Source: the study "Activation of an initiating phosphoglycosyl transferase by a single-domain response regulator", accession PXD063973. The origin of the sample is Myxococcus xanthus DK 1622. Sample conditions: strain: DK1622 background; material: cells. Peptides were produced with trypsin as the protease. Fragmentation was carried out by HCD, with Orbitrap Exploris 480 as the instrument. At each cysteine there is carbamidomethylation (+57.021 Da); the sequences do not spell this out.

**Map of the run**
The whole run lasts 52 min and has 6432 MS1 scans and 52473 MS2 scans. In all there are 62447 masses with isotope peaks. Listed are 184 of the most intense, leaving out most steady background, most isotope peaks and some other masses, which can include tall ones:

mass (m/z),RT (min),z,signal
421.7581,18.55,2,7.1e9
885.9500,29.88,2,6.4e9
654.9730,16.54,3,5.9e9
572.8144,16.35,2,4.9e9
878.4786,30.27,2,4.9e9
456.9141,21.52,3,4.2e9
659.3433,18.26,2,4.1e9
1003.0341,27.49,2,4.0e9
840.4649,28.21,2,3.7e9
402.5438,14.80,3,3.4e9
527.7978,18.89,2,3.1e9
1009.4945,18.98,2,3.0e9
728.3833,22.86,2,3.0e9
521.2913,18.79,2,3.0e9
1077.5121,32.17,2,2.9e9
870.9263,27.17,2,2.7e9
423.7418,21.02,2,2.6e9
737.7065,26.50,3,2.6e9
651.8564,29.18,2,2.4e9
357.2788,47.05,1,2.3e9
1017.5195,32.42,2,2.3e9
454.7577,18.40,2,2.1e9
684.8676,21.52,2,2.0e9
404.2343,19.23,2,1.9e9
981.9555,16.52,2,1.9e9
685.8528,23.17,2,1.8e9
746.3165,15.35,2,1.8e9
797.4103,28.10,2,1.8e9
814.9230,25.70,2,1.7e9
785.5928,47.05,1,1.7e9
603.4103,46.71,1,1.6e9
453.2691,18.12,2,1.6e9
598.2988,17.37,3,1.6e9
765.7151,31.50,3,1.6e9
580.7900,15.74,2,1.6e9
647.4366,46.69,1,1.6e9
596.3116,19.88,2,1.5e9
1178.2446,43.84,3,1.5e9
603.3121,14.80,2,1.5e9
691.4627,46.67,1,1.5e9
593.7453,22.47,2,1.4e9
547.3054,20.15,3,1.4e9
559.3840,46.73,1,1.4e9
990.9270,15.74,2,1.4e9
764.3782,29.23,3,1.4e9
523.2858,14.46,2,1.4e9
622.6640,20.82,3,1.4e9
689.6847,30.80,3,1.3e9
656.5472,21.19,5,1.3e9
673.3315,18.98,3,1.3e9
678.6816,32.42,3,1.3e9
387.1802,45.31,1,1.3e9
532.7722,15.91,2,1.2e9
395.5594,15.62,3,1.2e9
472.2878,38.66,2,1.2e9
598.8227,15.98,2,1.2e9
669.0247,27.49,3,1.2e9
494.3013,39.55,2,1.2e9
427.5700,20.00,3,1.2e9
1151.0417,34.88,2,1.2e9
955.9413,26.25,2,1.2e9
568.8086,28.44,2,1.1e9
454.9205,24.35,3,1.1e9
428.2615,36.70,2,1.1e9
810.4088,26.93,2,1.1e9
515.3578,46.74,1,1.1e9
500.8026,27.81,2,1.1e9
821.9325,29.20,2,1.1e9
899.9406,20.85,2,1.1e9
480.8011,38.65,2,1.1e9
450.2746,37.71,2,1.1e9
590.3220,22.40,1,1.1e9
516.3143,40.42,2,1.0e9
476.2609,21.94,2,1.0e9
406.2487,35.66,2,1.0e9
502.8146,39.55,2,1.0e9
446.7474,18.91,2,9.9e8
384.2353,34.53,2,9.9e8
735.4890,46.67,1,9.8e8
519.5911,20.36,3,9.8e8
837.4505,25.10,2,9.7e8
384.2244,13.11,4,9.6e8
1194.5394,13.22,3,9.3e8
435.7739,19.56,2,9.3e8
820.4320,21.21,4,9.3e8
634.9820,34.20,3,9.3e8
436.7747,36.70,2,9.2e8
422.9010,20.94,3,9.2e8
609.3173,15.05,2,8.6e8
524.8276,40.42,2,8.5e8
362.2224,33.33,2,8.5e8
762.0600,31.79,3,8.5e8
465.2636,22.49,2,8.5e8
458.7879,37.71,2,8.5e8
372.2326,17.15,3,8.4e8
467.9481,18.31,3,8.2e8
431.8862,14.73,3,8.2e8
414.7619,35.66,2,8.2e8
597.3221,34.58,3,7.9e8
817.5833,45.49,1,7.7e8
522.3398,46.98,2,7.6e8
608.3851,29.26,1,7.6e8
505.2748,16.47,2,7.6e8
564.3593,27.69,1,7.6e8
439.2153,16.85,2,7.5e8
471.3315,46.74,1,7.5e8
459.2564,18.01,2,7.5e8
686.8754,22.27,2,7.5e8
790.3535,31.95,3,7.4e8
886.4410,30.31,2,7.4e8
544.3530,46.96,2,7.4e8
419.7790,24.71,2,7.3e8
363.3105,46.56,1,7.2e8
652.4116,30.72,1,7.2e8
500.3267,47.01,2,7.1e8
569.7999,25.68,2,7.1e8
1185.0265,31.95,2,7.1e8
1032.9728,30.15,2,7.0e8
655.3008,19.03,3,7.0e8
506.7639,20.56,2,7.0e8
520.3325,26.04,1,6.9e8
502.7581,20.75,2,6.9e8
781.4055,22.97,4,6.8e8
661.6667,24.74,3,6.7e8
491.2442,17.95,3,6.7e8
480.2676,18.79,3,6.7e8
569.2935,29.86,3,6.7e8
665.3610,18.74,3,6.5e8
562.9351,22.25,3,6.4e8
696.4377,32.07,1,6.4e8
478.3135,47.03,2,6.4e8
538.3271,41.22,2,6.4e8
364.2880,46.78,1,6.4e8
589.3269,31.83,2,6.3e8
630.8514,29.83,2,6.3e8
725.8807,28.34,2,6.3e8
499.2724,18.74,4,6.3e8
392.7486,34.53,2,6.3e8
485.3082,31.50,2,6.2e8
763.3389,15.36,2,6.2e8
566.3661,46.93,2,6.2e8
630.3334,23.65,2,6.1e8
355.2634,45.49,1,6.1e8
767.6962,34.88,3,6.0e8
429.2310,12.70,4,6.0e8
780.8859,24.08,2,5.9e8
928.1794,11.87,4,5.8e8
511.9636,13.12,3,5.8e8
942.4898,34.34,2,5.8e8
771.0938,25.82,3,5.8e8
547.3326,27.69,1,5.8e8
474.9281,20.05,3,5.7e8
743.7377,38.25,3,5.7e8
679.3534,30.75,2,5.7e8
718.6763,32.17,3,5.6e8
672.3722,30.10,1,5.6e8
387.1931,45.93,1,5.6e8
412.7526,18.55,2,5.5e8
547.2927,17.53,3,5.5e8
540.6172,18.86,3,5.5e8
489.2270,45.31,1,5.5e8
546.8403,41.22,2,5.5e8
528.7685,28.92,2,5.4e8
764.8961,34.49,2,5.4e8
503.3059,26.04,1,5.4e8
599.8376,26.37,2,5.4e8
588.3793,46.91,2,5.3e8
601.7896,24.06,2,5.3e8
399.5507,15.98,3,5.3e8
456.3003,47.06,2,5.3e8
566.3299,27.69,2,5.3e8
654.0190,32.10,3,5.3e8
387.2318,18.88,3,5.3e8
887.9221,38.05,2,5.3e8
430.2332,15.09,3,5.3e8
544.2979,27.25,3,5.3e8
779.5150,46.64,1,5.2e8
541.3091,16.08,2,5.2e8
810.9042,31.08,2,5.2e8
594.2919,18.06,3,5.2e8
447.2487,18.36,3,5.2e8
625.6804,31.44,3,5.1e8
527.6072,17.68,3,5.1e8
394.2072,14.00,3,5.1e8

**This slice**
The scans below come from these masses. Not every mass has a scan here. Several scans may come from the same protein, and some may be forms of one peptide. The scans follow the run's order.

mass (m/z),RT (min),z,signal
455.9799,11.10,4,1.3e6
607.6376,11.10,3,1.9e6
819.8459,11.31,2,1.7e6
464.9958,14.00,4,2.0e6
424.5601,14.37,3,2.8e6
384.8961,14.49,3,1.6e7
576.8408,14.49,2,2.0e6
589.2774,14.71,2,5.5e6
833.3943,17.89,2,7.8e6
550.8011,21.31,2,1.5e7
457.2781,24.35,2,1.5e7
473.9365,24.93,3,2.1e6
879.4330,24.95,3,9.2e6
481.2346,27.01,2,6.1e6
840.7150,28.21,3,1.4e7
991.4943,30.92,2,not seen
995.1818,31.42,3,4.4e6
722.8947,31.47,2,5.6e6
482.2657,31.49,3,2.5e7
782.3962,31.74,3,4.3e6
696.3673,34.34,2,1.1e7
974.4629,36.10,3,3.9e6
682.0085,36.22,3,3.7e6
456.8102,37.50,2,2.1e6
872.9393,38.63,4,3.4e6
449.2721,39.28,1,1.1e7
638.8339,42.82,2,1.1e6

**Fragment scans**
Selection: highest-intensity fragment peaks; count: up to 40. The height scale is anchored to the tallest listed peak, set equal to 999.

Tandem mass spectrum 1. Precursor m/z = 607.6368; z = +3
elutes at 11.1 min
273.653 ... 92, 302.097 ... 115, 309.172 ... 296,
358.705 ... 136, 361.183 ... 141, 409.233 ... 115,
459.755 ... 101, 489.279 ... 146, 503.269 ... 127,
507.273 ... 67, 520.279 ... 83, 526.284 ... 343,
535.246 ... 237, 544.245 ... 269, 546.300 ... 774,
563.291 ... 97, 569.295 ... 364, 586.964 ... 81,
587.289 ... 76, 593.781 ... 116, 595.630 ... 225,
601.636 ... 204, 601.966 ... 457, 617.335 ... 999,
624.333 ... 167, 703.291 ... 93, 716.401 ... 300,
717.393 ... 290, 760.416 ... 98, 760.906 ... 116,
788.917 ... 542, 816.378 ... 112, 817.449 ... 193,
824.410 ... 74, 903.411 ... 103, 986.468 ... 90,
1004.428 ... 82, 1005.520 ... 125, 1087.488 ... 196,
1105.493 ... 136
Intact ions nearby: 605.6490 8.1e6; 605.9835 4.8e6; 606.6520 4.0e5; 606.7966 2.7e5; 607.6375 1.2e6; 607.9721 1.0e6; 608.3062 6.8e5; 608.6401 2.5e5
Labelled peaks: y(3) = 361.18; y(4) = 489.28; y(5) = 546.30; y(5)^2 = 273.65; y(6) = 617.34; y(6)^2 = 309.17; y(7) = 716.40; y(7)^2 = 358.71; y(8) = 817.45; y(8)^2 = 409.23; y(9)^2 = 459.76; y(10) = 1005.52; y(10)^2 = 503.27; y(12)^2 = 624.33; y(15)^2 = 760.42; y(15)^3 = 507.27; y(16)^2 = 788.92; y(16)^3 = 526.28; y(17)^3 = 569.30; b(3) = 302.10; b(7) = 703.29; b(8) = 816.38; b(9) = 903.41; b(11) = 1105.49; b(11)-18 = 1087.49; b(11)-18^2 = 544.25; b(12)-18^2 = 593.78; precursor-18^3 = 601.64; precursor-17^3 = 601.97
Peptide: DEGSGKELSTTVAGKGER, probability 99%

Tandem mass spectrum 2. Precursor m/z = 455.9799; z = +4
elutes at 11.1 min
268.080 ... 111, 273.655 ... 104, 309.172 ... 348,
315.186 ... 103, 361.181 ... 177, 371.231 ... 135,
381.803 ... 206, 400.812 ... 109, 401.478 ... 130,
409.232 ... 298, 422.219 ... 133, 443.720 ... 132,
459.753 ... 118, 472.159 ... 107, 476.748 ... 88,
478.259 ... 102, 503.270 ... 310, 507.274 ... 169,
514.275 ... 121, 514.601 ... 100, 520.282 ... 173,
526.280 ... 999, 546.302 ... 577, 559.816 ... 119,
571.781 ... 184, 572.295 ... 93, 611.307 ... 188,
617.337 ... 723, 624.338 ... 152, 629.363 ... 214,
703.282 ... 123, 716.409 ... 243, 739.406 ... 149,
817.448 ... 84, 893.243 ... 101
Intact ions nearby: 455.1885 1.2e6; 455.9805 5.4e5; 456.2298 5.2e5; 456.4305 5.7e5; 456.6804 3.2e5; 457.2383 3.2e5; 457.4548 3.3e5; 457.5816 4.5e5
The same neutral mass as scan 1, at another charge and at about the same time. Recurring here: scan 1's y(7), y(8), y(8)^2, y(9)^2, y(10)^2, y(12)^2, y(15)^3 and y(16)^3.
Labelled peaks: y(3) = 361.18; y(5) = 546.30; y(5)^2 = 273.66; y(6) = 617.34; y(6)^2 = 309.17; y(7) = 716.41; y(8) = 817.45; y(8)^2 = 409.23; y(9)^2 = 459.75; y(10)^2 = 503.27; y(11)^2 = 559.82; y(12)^2 = 624.34; y(14)^3 = 478.26; y(15)^3 = 507.27; y(16)^3 = 526.28; b(7) = 703.28; int KEL = 371.23
Peptide: DEGSGKELSTTVAGKGER, probability 99%

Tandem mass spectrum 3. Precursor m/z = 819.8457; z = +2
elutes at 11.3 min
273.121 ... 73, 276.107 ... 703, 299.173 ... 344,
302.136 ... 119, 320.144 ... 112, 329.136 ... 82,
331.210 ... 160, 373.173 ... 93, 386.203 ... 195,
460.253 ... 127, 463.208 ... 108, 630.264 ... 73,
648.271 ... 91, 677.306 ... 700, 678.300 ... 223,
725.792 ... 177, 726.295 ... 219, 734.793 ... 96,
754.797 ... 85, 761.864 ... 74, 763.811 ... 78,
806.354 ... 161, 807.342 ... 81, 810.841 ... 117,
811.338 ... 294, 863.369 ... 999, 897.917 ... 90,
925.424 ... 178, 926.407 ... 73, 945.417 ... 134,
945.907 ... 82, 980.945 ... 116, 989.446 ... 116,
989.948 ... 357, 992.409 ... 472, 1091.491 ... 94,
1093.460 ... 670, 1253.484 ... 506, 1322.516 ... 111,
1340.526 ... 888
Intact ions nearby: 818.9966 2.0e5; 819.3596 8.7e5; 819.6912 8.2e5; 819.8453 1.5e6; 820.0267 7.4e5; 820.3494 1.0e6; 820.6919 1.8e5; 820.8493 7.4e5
Labelled peaks: y(3) = 331.21; y(4) = 460.25; y(6) = 677.31; y(7) = 806.35; y(8) = 863.37; y(9) = 992.41; y(10) = 1093.46; y(11) = 1253.48; y(12) = 1340.53; y(13)^2 = 734.79; b(3) = 299.17; b(4) = 386.20; y(12)-18 = 1322.52; y(13)-18^2 = 725.79; y(14)-17^2 = 754.80; b(6)-17 = 630.26; precursor-18^2 = 810.84; precursor-17^2 = 811.34; int GQS = 273.12; y(13)-18^2 isotope = 726.30
Peptide: LGQSCTEGEGCEGVR, probability 99%

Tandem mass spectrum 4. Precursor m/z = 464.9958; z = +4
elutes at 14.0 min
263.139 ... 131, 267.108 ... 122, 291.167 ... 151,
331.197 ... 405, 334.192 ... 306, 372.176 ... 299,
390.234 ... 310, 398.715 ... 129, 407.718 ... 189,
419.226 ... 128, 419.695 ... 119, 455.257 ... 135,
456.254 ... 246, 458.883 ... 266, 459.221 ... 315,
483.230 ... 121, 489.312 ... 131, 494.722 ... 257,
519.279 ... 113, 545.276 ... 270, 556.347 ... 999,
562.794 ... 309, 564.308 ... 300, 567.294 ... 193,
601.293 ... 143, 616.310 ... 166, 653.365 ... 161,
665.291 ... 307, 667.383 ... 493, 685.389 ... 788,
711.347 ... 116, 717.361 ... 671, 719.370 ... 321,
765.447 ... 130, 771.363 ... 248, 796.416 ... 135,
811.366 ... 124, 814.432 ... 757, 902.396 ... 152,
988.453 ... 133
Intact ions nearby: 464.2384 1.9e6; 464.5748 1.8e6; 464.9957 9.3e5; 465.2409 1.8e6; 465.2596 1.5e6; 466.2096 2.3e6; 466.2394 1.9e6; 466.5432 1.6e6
Labelled peaks: y(6) = 765.45; y(8)^2 = 455.26; y(10)^2 = 519.28; y(11)^2 = 562.79; b(7)-18 = 616.31
Peptide: YSGAGVVVSGAGSPEVHRK, probability 60%
Probable co-eluting peptide: LERGEADMVVGSK [z=3] - y(3) = 291.17; y(4) = 390.23; b(4) = 456.25; b(7) = 771.36

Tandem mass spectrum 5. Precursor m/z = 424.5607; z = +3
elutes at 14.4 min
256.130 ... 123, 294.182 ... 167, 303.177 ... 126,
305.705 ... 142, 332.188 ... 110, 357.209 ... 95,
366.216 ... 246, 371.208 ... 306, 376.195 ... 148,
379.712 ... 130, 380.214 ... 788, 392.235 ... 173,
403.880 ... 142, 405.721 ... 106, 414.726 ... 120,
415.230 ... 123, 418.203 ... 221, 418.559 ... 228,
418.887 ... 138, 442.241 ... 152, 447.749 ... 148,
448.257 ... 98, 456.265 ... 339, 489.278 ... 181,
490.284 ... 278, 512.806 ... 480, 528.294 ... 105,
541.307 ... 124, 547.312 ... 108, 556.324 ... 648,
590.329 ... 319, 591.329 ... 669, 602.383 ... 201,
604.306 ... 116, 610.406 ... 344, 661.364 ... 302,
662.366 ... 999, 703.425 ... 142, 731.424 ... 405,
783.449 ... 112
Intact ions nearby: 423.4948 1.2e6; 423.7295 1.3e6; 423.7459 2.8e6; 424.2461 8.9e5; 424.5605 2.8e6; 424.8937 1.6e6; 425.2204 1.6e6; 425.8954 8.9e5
Labelled peaks: y(2) = 294.18; y(4) = 528.29; y(6)^2 = 392.24; y(7)^2 = 456.27; y(8)^2 = 512.81; y(9)^2 = 556.32; y(7)-17^2 = 447.75; y(9)-18^2 = 547.31; precursor-18^3 = 418.56; precursor-17^3 = 418.89
Peptide: CSLQVRPHFK, probability 99%
Probable co-eluting peptide: RDGIVESVDAGR [z=3] - y(3) = 303.18; y(4) = 418.20; b(4) = 442.24; b(5) = 541.31; y(6) = 604.31

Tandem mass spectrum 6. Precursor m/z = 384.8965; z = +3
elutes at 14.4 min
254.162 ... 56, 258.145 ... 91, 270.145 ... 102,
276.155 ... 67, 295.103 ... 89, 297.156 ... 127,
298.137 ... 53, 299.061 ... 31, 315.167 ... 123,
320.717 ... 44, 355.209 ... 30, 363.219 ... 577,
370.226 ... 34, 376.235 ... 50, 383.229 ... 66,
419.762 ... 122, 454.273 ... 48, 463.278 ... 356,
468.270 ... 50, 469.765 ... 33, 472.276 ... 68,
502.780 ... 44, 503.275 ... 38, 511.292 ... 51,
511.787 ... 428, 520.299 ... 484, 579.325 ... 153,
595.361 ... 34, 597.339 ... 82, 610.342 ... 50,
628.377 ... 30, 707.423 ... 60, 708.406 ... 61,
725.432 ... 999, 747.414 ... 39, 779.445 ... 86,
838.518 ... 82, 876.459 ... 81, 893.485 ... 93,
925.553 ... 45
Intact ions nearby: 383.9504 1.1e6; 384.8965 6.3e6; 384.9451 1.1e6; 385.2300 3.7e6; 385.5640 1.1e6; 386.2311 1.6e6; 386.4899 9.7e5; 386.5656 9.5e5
Labelled peaks: y(2) = 276.16; y(4) = 472.28; y(5) = 628.38; y(6) = 725.43; y(6)^2 = 363.22; y(7) = 838.52; y(7)^2 = 419.76; y(8) = 925.55; y(8)^2 = 463.28; y(9)^2 = 520.30; b(3) = 315.17; y(2)-18 = 258.15; y(6)-18 = 707.42; y(6)-17 = 708.41; y(9)-18^2 = 511.29; y(9)-17^2 = 511.79; b(3)-18 = 297.16; b(3)-17 = 298.14; int PR = 254.16; int PRPVE = 579.33
Peptide: LNSLPRPVEK, probability 99%

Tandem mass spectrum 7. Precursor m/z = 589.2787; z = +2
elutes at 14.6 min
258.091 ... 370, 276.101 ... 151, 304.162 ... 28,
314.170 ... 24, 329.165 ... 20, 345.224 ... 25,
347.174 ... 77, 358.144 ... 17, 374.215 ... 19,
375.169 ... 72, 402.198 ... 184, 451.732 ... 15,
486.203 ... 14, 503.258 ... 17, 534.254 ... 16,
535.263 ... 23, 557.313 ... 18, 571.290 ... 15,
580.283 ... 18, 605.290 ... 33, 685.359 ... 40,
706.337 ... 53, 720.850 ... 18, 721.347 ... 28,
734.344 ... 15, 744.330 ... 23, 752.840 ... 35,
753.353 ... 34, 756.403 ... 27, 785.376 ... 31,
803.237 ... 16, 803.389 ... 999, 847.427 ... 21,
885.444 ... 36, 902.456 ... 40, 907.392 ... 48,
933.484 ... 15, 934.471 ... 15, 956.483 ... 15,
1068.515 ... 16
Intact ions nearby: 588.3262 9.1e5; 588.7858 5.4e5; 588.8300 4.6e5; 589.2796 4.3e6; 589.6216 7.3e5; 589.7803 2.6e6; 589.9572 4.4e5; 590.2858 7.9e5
Labelled peaks: y(2) = 304.16; y(4) = 534.25; y(5) = 605.29; y(6) = 706.34; y(7) = 803.39; y(7)^2 = 402.20; y(8) = 902.46; y(8)^2 = 451.73; b(3) = 276.10; b(4) = 375.17; y(7)-18 = 785.38; b(3)-18 = 258.09; a(4) = 347.17
Peptide: GSMVPTATEER, probability 99%

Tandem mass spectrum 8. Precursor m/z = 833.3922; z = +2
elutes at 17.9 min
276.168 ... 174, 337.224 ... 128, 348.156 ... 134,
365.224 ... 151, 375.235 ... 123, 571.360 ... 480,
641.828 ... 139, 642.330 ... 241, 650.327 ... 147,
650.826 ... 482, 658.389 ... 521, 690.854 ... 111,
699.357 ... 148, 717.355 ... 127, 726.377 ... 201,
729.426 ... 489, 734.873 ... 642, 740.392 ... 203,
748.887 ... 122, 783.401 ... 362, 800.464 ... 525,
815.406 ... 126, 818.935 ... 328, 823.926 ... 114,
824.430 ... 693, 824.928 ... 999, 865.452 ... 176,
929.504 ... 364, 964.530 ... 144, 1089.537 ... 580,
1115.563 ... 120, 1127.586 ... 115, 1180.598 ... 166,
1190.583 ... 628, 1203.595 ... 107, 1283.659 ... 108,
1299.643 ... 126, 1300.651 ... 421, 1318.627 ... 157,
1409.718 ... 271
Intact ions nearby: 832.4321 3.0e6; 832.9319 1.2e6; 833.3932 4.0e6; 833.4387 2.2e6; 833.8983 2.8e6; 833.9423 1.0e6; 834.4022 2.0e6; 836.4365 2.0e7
Labelled peaks: y(2) = 276.17; y(3) = 375.24; y(5) = 571.36; y(6) = 658.39; y(7) = 729.43; y(8) = 800.46; y(9) = 929.50; y(10) = 1089.54; y(11) = 1190.58; b(3) = 348.16; y(12)-18^2 = 650.83
Peptide: AFEQTCEAASPVVTR, probability 90%

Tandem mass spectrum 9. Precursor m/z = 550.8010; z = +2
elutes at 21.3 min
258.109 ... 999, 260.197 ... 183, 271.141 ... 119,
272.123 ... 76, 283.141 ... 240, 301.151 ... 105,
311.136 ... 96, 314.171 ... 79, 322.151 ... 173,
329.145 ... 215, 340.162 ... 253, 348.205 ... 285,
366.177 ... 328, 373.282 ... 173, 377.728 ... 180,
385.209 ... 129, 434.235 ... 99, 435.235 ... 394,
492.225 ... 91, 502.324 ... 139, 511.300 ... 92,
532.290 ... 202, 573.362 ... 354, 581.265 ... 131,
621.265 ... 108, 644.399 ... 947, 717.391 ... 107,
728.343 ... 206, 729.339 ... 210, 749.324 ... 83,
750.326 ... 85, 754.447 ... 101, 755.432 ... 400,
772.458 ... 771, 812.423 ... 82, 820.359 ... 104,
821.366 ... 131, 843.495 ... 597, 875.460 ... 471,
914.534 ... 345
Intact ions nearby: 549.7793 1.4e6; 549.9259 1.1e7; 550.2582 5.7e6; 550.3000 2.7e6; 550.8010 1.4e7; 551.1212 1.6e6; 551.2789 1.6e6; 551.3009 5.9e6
Labelled peaks: y(2) = 260.20; y(3) = 373.28; y(4) = 502.32; y(5) = 573.36; y(6) = 644.40; y(7) = 772.46; y(8) = 843.50; y(9) = 914.53; b(3) = 258.11; b(4) = 329.15; y(7)-18 = 754.45; y(7)-17 = 755.43; y(7)-18^2 = 377.73; b(4)-18 = 311.14; b(7)-18 = 581.27; a(4) = 301.15; int AAQ = 271.14; int AAE = 272.12; int AEL = 314.17; int AAEL = 385.21
Peptide: ADAAQAAELLK, probability 99%
Probable co-eluting peptide: SHGVAEFVAQEEMGR [z=3] - y(4) = 492.23; y(5) = 621.27; y(6) = 749.32; y(7) = 820.36

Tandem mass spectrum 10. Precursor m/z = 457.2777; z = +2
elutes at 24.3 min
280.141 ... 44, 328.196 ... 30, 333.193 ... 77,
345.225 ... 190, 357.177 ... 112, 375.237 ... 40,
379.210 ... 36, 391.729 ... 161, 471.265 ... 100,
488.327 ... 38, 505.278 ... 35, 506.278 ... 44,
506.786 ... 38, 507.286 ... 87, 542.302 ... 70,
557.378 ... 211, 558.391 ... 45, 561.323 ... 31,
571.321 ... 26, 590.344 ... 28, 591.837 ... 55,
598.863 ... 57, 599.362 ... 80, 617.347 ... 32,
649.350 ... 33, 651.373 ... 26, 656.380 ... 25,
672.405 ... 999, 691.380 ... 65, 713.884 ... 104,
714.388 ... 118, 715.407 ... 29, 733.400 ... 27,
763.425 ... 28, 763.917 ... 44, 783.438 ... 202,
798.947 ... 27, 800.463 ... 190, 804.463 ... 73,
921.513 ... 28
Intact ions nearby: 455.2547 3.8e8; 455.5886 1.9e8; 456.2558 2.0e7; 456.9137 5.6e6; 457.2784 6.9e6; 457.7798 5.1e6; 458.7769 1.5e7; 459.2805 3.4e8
Labelled peaks: y(3) = 345.23; y(5) = 557.38; y(6) = 672.41; y(7) = 800.46; b(3) = 357.18; y(3)-17 = 328.20; y(7)-17 = 783.44; y(7)-18^2 = 391.73
Peptide: LQDVLGLR, probability 99%

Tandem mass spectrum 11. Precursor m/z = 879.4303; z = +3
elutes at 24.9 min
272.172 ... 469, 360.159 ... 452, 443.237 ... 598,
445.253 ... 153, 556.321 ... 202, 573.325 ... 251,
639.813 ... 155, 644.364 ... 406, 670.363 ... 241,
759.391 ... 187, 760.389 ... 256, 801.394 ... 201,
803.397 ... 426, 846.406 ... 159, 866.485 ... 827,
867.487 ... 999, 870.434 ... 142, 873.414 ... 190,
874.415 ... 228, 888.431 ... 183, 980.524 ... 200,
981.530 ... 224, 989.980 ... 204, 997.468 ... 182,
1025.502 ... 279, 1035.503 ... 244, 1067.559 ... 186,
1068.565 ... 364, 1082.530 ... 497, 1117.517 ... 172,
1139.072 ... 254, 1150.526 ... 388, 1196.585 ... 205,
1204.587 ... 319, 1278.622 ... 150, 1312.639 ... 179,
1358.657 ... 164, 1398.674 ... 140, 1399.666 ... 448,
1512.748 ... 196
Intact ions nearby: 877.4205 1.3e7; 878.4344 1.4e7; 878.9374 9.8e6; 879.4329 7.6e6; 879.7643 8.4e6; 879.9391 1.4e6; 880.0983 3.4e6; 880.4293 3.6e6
Labelled peaks: y(5) = 573.33; y(6) = 644.36; y(7) = 759.39; y(8) = 888.43; y(9) = 1035.50; y(10) = 1150.53; y(11) = 1278.62; y(11)^2 = 639.81; y(13)^2 = 760.39; y(17)^2 = 989.98; y(18)^2 = 1025.50; y(19)^2 = 1082.53; y(20)^2 = 1139.07; y(21)^2 = 1204.59; y(21)^3 = 803.40; y(22)^3 = 846.41; b(3) = 360.16; b(10) = 1117.52; b(12) = 1358.66; b(14)^2 = 801.39; y(8)-18 = 870.43; precursor-18^3 = 873.41
Peptide: VEMLNASKEDLQKDFEDAPEVTK, probability 99%
Probable co-eluting peptide: LMLSDESNPVNIGNPR [z=2] - y(2) = 272.17; y(4) = 443.24; y(5) = 556.32; y(6) = 670.36; y(8) = 866.49; y(9) = 980.52; y(10) = 1067.56

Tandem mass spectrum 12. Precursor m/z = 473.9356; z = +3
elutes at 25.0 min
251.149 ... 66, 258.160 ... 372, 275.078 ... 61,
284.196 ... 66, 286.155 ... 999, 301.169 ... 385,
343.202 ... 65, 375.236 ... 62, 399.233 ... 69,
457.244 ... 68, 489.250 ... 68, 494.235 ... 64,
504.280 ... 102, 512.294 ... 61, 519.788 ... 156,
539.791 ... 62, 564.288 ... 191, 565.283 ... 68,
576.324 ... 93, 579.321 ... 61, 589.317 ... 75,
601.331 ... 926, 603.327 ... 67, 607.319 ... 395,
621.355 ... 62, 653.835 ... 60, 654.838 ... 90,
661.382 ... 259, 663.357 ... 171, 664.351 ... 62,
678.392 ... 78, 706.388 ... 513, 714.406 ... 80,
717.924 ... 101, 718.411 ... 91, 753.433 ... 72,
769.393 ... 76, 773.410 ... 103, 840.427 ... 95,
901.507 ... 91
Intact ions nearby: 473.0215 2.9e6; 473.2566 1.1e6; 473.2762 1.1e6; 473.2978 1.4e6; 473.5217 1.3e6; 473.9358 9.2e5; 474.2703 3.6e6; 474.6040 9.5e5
Labelled peaks: y(3) = 375.24; y(4) = 504.28; y(5) = 601.33; y(5)^2 = 301.17; b(5) = 494.24; b(6) = 607.32; b(7) = 706.39; a(6) = 579.32; a(7) = 678.39
Peptide: VHGAELVIPESLR, probability 99%

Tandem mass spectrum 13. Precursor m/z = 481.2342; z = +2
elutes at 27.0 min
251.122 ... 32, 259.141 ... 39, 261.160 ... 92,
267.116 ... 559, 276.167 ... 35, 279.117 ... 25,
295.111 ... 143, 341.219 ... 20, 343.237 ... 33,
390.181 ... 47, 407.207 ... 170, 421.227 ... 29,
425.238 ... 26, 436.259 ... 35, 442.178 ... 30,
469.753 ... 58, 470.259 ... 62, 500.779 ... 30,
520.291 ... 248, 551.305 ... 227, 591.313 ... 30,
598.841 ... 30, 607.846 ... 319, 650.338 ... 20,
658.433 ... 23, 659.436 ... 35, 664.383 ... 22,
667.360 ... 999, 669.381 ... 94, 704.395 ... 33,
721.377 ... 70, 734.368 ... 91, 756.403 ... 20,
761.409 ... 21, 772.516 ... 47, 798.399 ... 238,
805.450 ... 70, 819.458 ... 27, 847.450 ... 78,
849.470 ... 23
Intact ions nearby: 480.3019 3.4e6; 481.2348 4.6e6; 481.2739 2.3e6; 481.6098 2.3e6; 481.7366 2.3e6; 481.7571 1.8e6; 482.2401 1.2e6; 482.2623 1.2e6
Labelled peaks: y(2) = 276.17; y(3) = 407.21; y(4) = 520.29; y(5) = 667.36; y(6) = 798.40; b(2) = 295.11; b(3) = 442.18; y(2)-17 = 259.14; y(3)-17 = 390.18; y(5)-17 = 650.34; a(2) = 267.12; int MF-28 = 251.12; int FI = 261.16; int MF = 279.12
Peptide: YMFIMTR, probability 99%

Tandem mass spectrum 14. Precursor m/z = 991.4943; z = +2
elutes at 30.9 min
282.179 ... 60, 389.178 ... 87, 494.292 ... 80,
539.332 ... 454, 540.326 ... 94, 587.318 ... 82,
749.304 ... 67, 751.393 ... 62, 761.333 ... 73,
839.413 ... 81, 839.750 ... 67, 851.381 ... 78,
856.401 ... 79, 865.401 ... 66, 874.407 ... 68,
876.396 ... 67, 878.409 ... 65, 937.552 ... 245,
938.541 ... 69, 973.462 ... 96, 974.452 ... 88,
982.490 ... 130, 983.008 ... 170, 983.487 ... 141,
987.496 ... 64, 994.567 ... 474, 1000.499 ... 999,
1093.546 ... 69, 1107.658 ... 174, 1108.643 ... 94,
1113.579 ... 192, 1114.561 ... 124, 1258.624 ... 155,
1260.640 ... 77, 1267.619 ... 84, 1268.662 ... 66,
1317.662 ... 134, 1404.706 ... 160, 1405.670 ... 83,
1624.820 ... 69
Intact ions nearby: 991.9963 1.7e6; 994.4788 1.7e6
Labelled peaks: y(5) = 587.32; y(9) = 1000.50; y(10) = 1113.58; y(11) = 1260.64; y(12) = 1317.66; y(13) = 1404.71; b(9) = 982.49; y(9)-17 = 983.49; b(3)-18 = 282.18; b(8)-18 = 851.38
Peptide: VTVDYSGFLPGCVQVNAR, probability 90%

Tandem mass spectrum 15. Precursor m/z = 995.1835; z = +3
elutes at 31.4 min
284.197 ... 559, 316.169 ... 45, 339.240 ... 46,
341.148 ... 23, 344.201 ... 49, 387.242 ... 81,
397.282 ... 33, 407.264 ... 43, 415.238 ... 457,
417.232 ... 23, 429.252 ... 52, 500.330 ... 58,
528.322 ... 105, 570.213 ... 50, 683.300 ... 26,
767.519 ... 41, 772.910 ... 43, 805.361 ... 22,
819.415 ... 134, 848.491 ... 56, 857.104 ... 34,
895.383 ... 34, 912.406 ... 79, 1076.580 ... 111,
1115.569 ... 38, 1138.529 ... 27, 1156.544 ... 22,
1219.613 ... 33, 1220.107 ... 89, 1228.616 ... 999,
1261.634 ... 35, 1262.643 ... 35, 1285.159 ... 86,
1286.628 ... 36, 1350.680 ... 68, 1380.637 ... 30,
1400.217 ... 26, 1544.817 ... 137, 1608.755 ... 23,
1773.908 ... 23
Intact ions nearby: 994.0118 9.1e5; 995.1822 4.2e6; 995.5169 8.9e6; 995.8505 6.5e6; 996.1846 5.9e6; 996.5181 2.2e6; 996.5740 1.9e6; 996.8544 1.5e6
Labelled peaks: y(3) = 407.26; y(8) = 848.49; y(10) = 1076.58; y(14) = 1544.82; y(14)^2 = 772.91; y(16) = 1773.91; y(20)^2 = 1115.57; y(22)^2 = 1228.62; y(23)^2 = 1285.16; y(24)^2 = 1350.68; y(25)^2 = 1400.22; b(3) = 284.20; b(4) = 415.24; b(5) = 528.32; y(22)-18^2 = 1219.61; y(22)-17^2 = 1220.11; a(4) = 387.24; a(5) = 500.33; int PEN = 341.15; int IVM = 344.20; int PENND = 570.21; int PENNDL = 683.30
Peptide: AIVMIPENNDLTQPENKPMPSASVFIK, probability 90%

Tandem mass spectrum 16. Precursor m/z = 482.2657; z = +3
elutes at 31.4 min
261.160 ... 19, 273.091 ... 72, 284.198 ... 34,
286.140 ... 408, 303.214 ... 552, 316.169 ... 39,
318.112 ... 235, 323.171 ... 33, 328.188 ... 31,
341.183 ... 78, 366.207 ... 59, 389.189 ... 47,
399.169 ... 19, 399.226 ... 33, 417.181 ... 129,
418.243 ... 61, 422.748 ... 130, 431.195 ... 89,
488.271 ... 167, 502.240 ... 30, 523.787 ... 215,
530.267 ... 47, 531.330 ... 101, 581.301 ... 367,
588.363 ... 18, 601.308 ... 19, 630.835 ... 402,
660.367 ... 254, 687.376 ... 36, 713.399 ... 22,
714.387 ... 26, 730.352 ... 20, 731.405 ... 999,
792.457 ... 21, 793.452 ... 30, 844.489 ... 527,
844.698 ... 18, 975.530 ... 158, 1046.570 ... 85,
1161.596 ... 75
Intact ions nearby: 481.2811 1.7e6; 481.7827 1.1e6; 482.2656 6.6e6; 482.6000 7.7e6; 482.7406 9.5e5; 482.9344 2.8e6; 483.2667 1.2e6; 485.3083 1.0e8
Labelled peaks: y(2) = 303.21; y(3) = 418.24; y(4) = 531.33; y(5) = 660.37; y(6) = 731.41; y(6)^2 = 366.21; y(7) = 844.49; y(7)^2 = 422.75; y(8) = 975.53; y(8)^2 = 488.27; y(9) = 1046.57; y(9)^2 = 523.79; y(10) = 1161.60; y(10)^2 = 581.30; y(11)^2 = 630.84; y(12)^2 = 687.38; b(3) = 284.20; b(4) = 399.23; b(6) = 601.31; b(7) = 714.39; y(6)-18 = 713.40; int VDA = 286.14; int AMI = 316.17; int DAM = 318.11; int LVD = 328.19; int VDAM = 417.18; int DAMI = 431.20
Peptide: ALVDAMIAEIDKR, probability 99%

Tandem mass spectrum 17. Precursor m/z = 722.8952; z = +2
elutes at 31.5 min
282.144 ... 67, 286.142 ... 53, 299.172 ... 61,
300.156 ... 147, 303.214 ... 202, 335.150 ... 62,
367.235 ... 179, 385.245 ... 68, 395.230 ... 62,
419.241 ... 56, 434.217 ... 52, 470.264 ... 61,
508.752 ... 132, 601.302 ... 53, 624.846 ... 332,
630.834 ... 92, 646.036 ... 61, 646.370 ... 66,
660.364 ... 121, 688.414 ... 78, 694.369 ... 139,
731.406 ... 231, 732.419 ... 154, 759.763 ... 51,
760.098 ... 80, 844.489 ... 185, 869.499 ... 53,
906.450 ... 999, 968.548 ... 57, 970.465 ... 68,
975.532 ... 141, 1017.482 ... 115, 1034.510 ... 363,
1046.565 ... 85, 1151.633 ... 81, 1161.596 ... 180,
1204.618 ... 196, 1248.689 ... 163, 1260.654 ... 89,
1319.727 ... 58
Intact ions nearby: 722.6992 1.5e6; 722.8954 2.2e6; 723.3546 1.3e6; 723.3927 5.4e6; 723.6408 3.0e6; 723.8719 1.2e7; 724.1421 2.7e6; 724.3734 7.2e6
Same neutral mass as scan 16, at another charge and at about the same time. The peaks in common include that scan's y(2), y(5), y(6), y(7), y(8), y(9), y(10) and y(11)^2.
Labelled peaks: y(2) = 303.21; y(5) = 660.36; y(6) = 731.41; y(7) = 844.49; y(8) = 975.53; y(9) = 1046.57; y(10) = 1161.60; y(11) = 1260.65; y(11)^2 = 630.83; b(5) = 470.26; b(6) = 601.30; int VDA = 286.14
Peptide: ALVDAMIAEIDKR, probability 99%
Probable co-eluting peptide: EIGIQPDFLVCR [z=2] - b(3) = 300.16; y(2) = 335.15; y(3) = 434.22; y(5) = 694.37; y(7) = 906.45; y(8) = 1034.51; y(10) = 1204.62

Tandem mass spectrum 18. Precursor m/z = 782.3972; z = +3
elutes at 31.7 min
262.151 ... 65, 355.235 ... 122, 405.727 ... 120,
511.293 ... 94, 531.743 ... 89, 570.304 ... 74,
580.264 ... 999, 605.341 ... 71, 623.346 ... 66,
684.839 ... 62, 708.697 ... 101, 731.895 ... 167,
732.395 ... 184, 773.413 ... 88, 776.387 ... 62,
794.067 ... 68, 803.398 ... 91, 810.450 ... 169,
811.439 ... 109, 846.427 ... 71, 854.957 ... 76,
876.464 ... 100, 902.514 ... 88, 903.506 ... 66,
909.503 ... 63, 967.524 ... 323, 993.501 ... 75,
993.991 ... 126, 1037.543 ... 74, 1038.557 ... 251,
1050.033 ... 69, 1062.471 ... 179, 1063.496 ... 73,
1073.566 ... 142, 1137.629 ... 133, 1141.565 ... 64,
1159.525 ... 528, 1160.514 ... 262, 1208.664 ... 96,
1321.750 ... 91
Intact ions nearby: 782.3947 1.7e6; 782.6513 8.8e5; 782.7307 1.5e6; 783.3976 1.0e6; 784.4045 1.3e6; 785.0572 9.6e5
Labelled peaks: y(2) = 262.15; y(10) = 1062.47; y(10)^2 = 531.74; y(11) = 1159.53; y(11)^2 = 580.26; b(11) = 1073.57; b(6)-18 = 511.29; precursor-18^3 = 776.39
Peptide: ASAVTVLMTQALPPSAETDAESR, probability 60%
Probable co-eluting peptide: LQLAVAPALDVEAPR [z=2] - b(3) = 355.24; y(9) = 967.52; y(10) = 1038.56; y(11) = 1137.63; y(12) = 1208.66; y(13) = 1321.75

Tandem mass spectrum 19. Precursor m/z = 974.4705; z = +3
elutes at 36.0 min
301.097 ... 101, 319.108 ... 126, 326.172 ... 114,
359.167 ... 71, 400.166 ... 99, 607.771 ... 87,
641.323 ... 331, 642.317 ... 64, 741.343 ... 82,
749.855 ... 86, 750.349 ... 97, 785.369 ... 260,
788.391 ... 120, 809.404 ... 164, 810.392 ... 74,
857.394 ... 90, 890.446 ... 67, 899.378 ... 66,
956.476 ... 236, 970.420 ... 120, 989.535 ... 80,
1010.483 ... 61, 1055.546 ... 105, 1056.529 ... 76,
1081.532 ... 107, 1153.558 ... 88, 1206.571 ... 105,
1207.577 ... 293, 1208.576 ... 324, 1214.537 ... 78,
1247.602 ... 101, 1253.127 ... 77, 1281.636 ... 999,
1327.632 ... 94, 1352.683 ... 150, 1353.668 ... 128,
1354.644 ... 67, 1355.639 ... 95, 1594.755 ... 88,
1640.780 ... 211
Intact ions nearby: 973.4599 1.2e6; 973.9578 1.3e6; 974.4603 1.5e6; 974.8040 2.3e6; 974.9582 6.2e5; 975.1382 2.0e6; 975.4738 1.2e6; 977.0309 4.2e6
Labelled peaks: y(7) = 809.40; y(8) = 956.48; y(9) = 1055.55; y(11) = 1281.64; y(11)^2 = 641.32; y(12) = 1352.68; y(15) = 1594.76; b(3) = 319.11; b(9) = 899.38; b(10) = 970.42; b(12) = 1214.54; b(12)^2 = 607.77; b(13) = 1327.63; b(15)^2 = 749.86; b(16)^2 = 785.37; b(17) = 1640.78; y(23)-17^2 = 1208.58; b(3)-18 = 301.10; b(4)-18 = 400.17; b(15)-17^2 = 741.34; int PEV = 326.17
Peptide: CASVAAMAHAPFIGNAAPEVFGEESFLK, probability 90%

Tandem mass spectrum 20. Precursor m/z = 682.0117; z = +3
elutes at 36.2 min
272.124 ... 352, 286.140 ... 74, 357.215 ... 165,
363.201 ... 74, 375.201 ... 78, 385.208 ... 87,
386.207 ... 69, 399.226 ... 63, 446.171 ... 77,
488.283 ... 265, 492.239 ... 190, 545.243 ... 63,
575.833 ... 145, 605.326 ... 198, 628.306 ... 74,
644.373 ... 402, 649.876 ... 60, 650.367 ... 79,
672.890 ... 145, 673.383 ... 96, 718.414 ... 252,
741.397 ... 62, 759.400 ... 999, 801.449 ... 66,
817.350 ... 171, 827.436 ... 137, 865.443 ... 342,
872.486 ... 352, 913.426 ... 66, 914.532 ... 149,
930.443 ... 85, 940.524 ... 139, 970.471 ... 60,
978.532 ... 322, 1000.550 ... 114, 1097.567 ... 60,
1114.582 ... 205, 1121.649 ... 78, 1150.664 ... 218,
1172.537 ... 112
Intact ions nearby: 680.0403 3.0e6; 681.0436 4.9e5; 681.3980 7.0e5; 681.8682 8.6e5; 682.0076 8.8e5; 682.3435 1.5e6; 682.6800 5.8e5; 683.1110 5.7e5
Labelled peaks: y(3) = 375.20; y(4) = 488.28; y(6) = 644.37; y(7) = 759.40; y(8) = 872.49; y(9) = 1000.55; y(10) = 1114.58; b(5) = 446.17; b(6) = 545.24; b(9) = 817.35; b(10) = 930.44; b(12) = 1172.54; y(7)-18 = 741.40; y(10)-17 = 1097.57; y(11)-18^2 = 605.33; int DGV = 272.12; int GEV = 286.14; int IDGV = 385.21; int SNAL = 386.21; int GVLE = 399.23
Peptide: AMGGEVSNALNQIDGVLEAR, probability 99%

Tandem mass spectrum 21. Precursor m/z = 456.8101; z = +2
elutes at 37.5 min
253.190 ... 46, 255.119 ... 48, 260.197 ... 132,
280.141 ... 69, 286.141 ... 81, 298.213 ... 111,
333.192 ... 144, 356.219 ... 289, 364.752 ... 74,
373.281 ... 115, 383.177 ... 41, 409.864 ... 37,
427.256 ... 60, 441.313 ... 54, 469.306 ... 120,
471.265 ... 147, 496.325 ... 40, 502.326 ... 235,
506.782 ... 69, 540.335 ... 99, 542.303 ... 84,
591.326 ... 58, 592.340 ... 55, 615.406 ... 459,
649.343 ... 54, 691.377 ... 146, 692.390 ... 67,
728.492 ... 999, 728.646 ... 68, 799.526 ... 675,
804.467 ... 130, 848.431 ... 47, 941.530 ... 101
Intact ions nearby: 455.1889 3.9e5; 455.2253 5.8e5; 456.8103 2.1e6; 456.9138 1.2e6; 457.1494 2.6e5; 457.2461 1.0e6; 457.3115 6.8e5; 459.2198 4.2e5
Labelled peaks: y(2) = 260.20; y(3) = 373.28; y(4) = 502.33; y(5) = 615.41; y(6) = 728.49; y(6)^2 = 364.75; y(7) = 799.53; b(3) = 298.21; b(5) = 540.34; int LLE = 356.22; int ALLE = 427.26
Peptide: LALLELLK, probability 99%

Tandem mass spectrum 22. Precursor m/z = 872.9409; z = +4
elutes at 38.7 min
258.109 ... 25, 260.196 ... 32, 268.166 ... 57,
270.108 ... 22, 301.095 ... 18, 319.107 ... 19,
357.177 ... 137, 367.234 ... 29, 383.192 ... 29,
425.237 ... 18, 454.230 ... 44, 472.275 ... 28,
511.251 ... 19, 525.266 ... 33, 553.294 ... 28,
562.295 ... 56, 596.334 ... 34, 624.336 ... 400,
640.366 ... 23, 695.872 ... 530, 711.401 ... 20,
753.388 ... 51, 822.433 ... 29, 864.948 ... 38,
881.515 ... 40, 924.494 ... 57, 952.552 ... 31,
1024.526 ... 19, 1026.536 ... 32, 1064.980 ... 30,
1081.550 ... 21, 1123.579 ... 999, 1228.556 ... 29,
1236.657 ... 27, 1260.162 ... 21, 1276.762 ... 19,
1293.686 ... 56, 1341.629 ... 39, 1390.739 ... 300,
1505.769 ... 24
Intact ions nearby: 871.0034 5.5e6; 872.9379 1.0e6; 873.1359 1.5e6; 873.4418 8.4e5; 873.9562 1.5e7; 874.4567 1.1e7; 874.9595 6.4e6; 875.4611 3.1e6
Labelled peaks: y(2) = 260.20; y(4) = 472.28; y(16)^2 = 924.49; b(3) = 319.11; y(13)-17 = 1505.77; y(13)-17^2 = 753.39; y(26)-17^2 = 1390.74; b(3)-18 = 301.10
Peptide: CASVAAMAHAPFIGNAAPEVFGEESFLKLPDLK selected as M+1, probability 35%; alternatively CASVAAMAHAPFIGN(deam)AAPEVFGEESFLKLPDLK, probability 20%
The 1 Da shift has two readings: isotope or deamidation.

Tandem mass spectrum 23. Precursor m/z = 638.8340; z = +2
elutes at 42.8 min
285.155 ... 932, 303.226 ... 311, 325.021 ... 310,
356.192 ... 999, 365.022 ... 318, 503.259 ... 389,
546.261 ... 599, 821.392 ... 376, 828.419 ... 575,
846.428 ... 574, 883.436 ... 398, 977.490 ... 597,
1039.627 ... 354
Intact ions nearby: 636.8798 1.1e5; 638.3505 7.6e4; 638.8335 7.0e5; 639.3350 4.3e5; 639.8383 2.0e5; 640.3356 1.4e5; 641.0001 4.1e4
Labelled peaks: b(3) = 285.16; b(4) = 356.19; b(5) = 503.26; b(8) = 846.43; b(9) = 977.49; b(8)-18 = 828.42
Peptide: GVQAFITEMLAP, probability 75%

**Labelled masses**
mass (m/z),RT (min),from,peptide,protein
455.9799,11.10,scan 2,DEGSGKELSTTVAGKGER,Lipoprotein (Q1CXU8)
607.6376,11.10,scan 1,DEGSGKELSTTVAGKGER,Lipoprotein (Q1CXU8)
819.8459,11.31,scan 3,LGQSCTEGEGCEGVR,Lipoprotein (Q1CXU8)
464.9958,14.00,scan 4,YSGAGVVVSGAGSPEVHRK (uncertain),"Pilus formation protein N-terminal domain-containing protein (A0AAE6FWM6), if the peptide is right"
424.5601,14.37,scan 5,CSLQVRPHFK,Type VI secretion protein (Q1D304)
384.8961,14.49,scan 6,LNSLPRPVEK,"Type III secretion apparatus lipoprotein, YscJ/HrcJ family (Q1D9L4)"
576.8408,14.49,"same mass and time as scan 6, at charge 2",LNSLPRPVEK,"Type III secretion apparatus lipoprotein, YscJ/HrcJ family (Q1D9L4)"
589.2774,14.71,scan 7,GSMVPTATEER,"Type III secretion apparatus lipoprotein, YscJ/HrcJ family (Q1D9L4)"
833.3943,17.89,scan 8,AFEQTCEAASPVVTR,Lipoprotein (Q1CXU8)
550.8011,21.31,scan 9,ADAAQAAELLK,"Type III secretion apparatus lipoprotein, YscJ/HrcJ family (Q1D9L4)"
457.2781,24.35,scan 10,LQDVLGLR,"Type III secretion apparatus lipoprotein, YscJ/HrcJ family (Q1D9L4)"
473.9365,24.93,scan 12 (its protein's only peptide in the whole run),VHGAELVIPESLR,Uncharacterized protein (Q1CYR5) (rests on one peptide)
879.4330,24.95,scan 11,VEMLNASKEDLQKDFEDAPEVTK,Type VI secretion protein (Q1D304)
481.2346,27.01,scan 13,YMFIMTR,Type VI secretion protein (Q1D304)
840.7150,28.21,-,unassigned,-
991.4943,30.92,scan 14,VTVDYSGFLPGCVQVNAR,Lipoprotein (Q1CXU8)
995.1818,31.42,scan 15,AIVMIPENNDLTQPENKPMPSASVFIK,"Type III secretion apparatus lipoprotein, YscJ/HrcJ family (Q1D9L4)"
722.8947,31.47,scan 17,ALVDAMIAEIDKR,Type VI secretion protein (Q1D304)
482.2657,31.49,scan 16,ALVDAMIAEIDKR,Type VI secretion protein (Q1D304)
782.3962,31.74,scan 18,ASAVTVLMTQALPPSAETDAESR (uncertain),"Type III secretion apparatus lipoprotein, YscJ/HrcJ family (Q1D9L4), if the peptide is right"
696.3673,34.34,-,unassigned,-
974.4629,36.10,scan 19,CASVAAMAHAPFIGNAAPEVFGEESFLK,Type VI secretion protein (Q1D304)
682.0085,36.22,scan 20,AMGGEVSNALNQIDGVLEAR,"Type III secretion apparatus lipoprotein, YscJ/HrcJ family (Q1D9L4)"
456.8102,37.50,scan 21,LALLELLK,Pilus formation protein N-terminal domain-containing protein (A0AAE6FWM6)
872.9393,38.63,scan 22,CASVAAMAHAPFIGNAAPEVFGEESFLKLPDLK selected as M+1 (only a guess),"Type VI secretion protein (Q1D304), if the peptide is right"
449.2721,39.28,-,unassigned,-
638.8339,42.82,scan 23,GVQAFITEMLAP (uncertain),"Type VI secretion protein (Q1D304), if the peptide is right"

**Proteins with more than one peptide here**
- Scans 1, 2, 3, 8 and 14: 4 peptides of Lipoprotein (MXAN_6658, Q1CXU8). These scans cover residues 27-62, 87-101 and 172-186 of its 687 residues.
- Scans 5, 11, 13, 16, 17 and 19: 5 peptides of Type VI secretion protein (MXAN_4808, Q1D304). These scans cover residues 65-77, 116-138, 180-207, 393-399 and 468-477 of its 494 residues. Scans 22 and 23 may belong here too.
- Scans 6, 7, 9, 10, 15 and 20: 6 peptides of Type III secretion apparatus lipoprotein, YscJ/HrcJ family (MXAN_2439, Q1D9L4). These scans cover residues 68-88, 96-106, 112-158 and 210-217 of its 272 residues. Scan 18 may belong here too.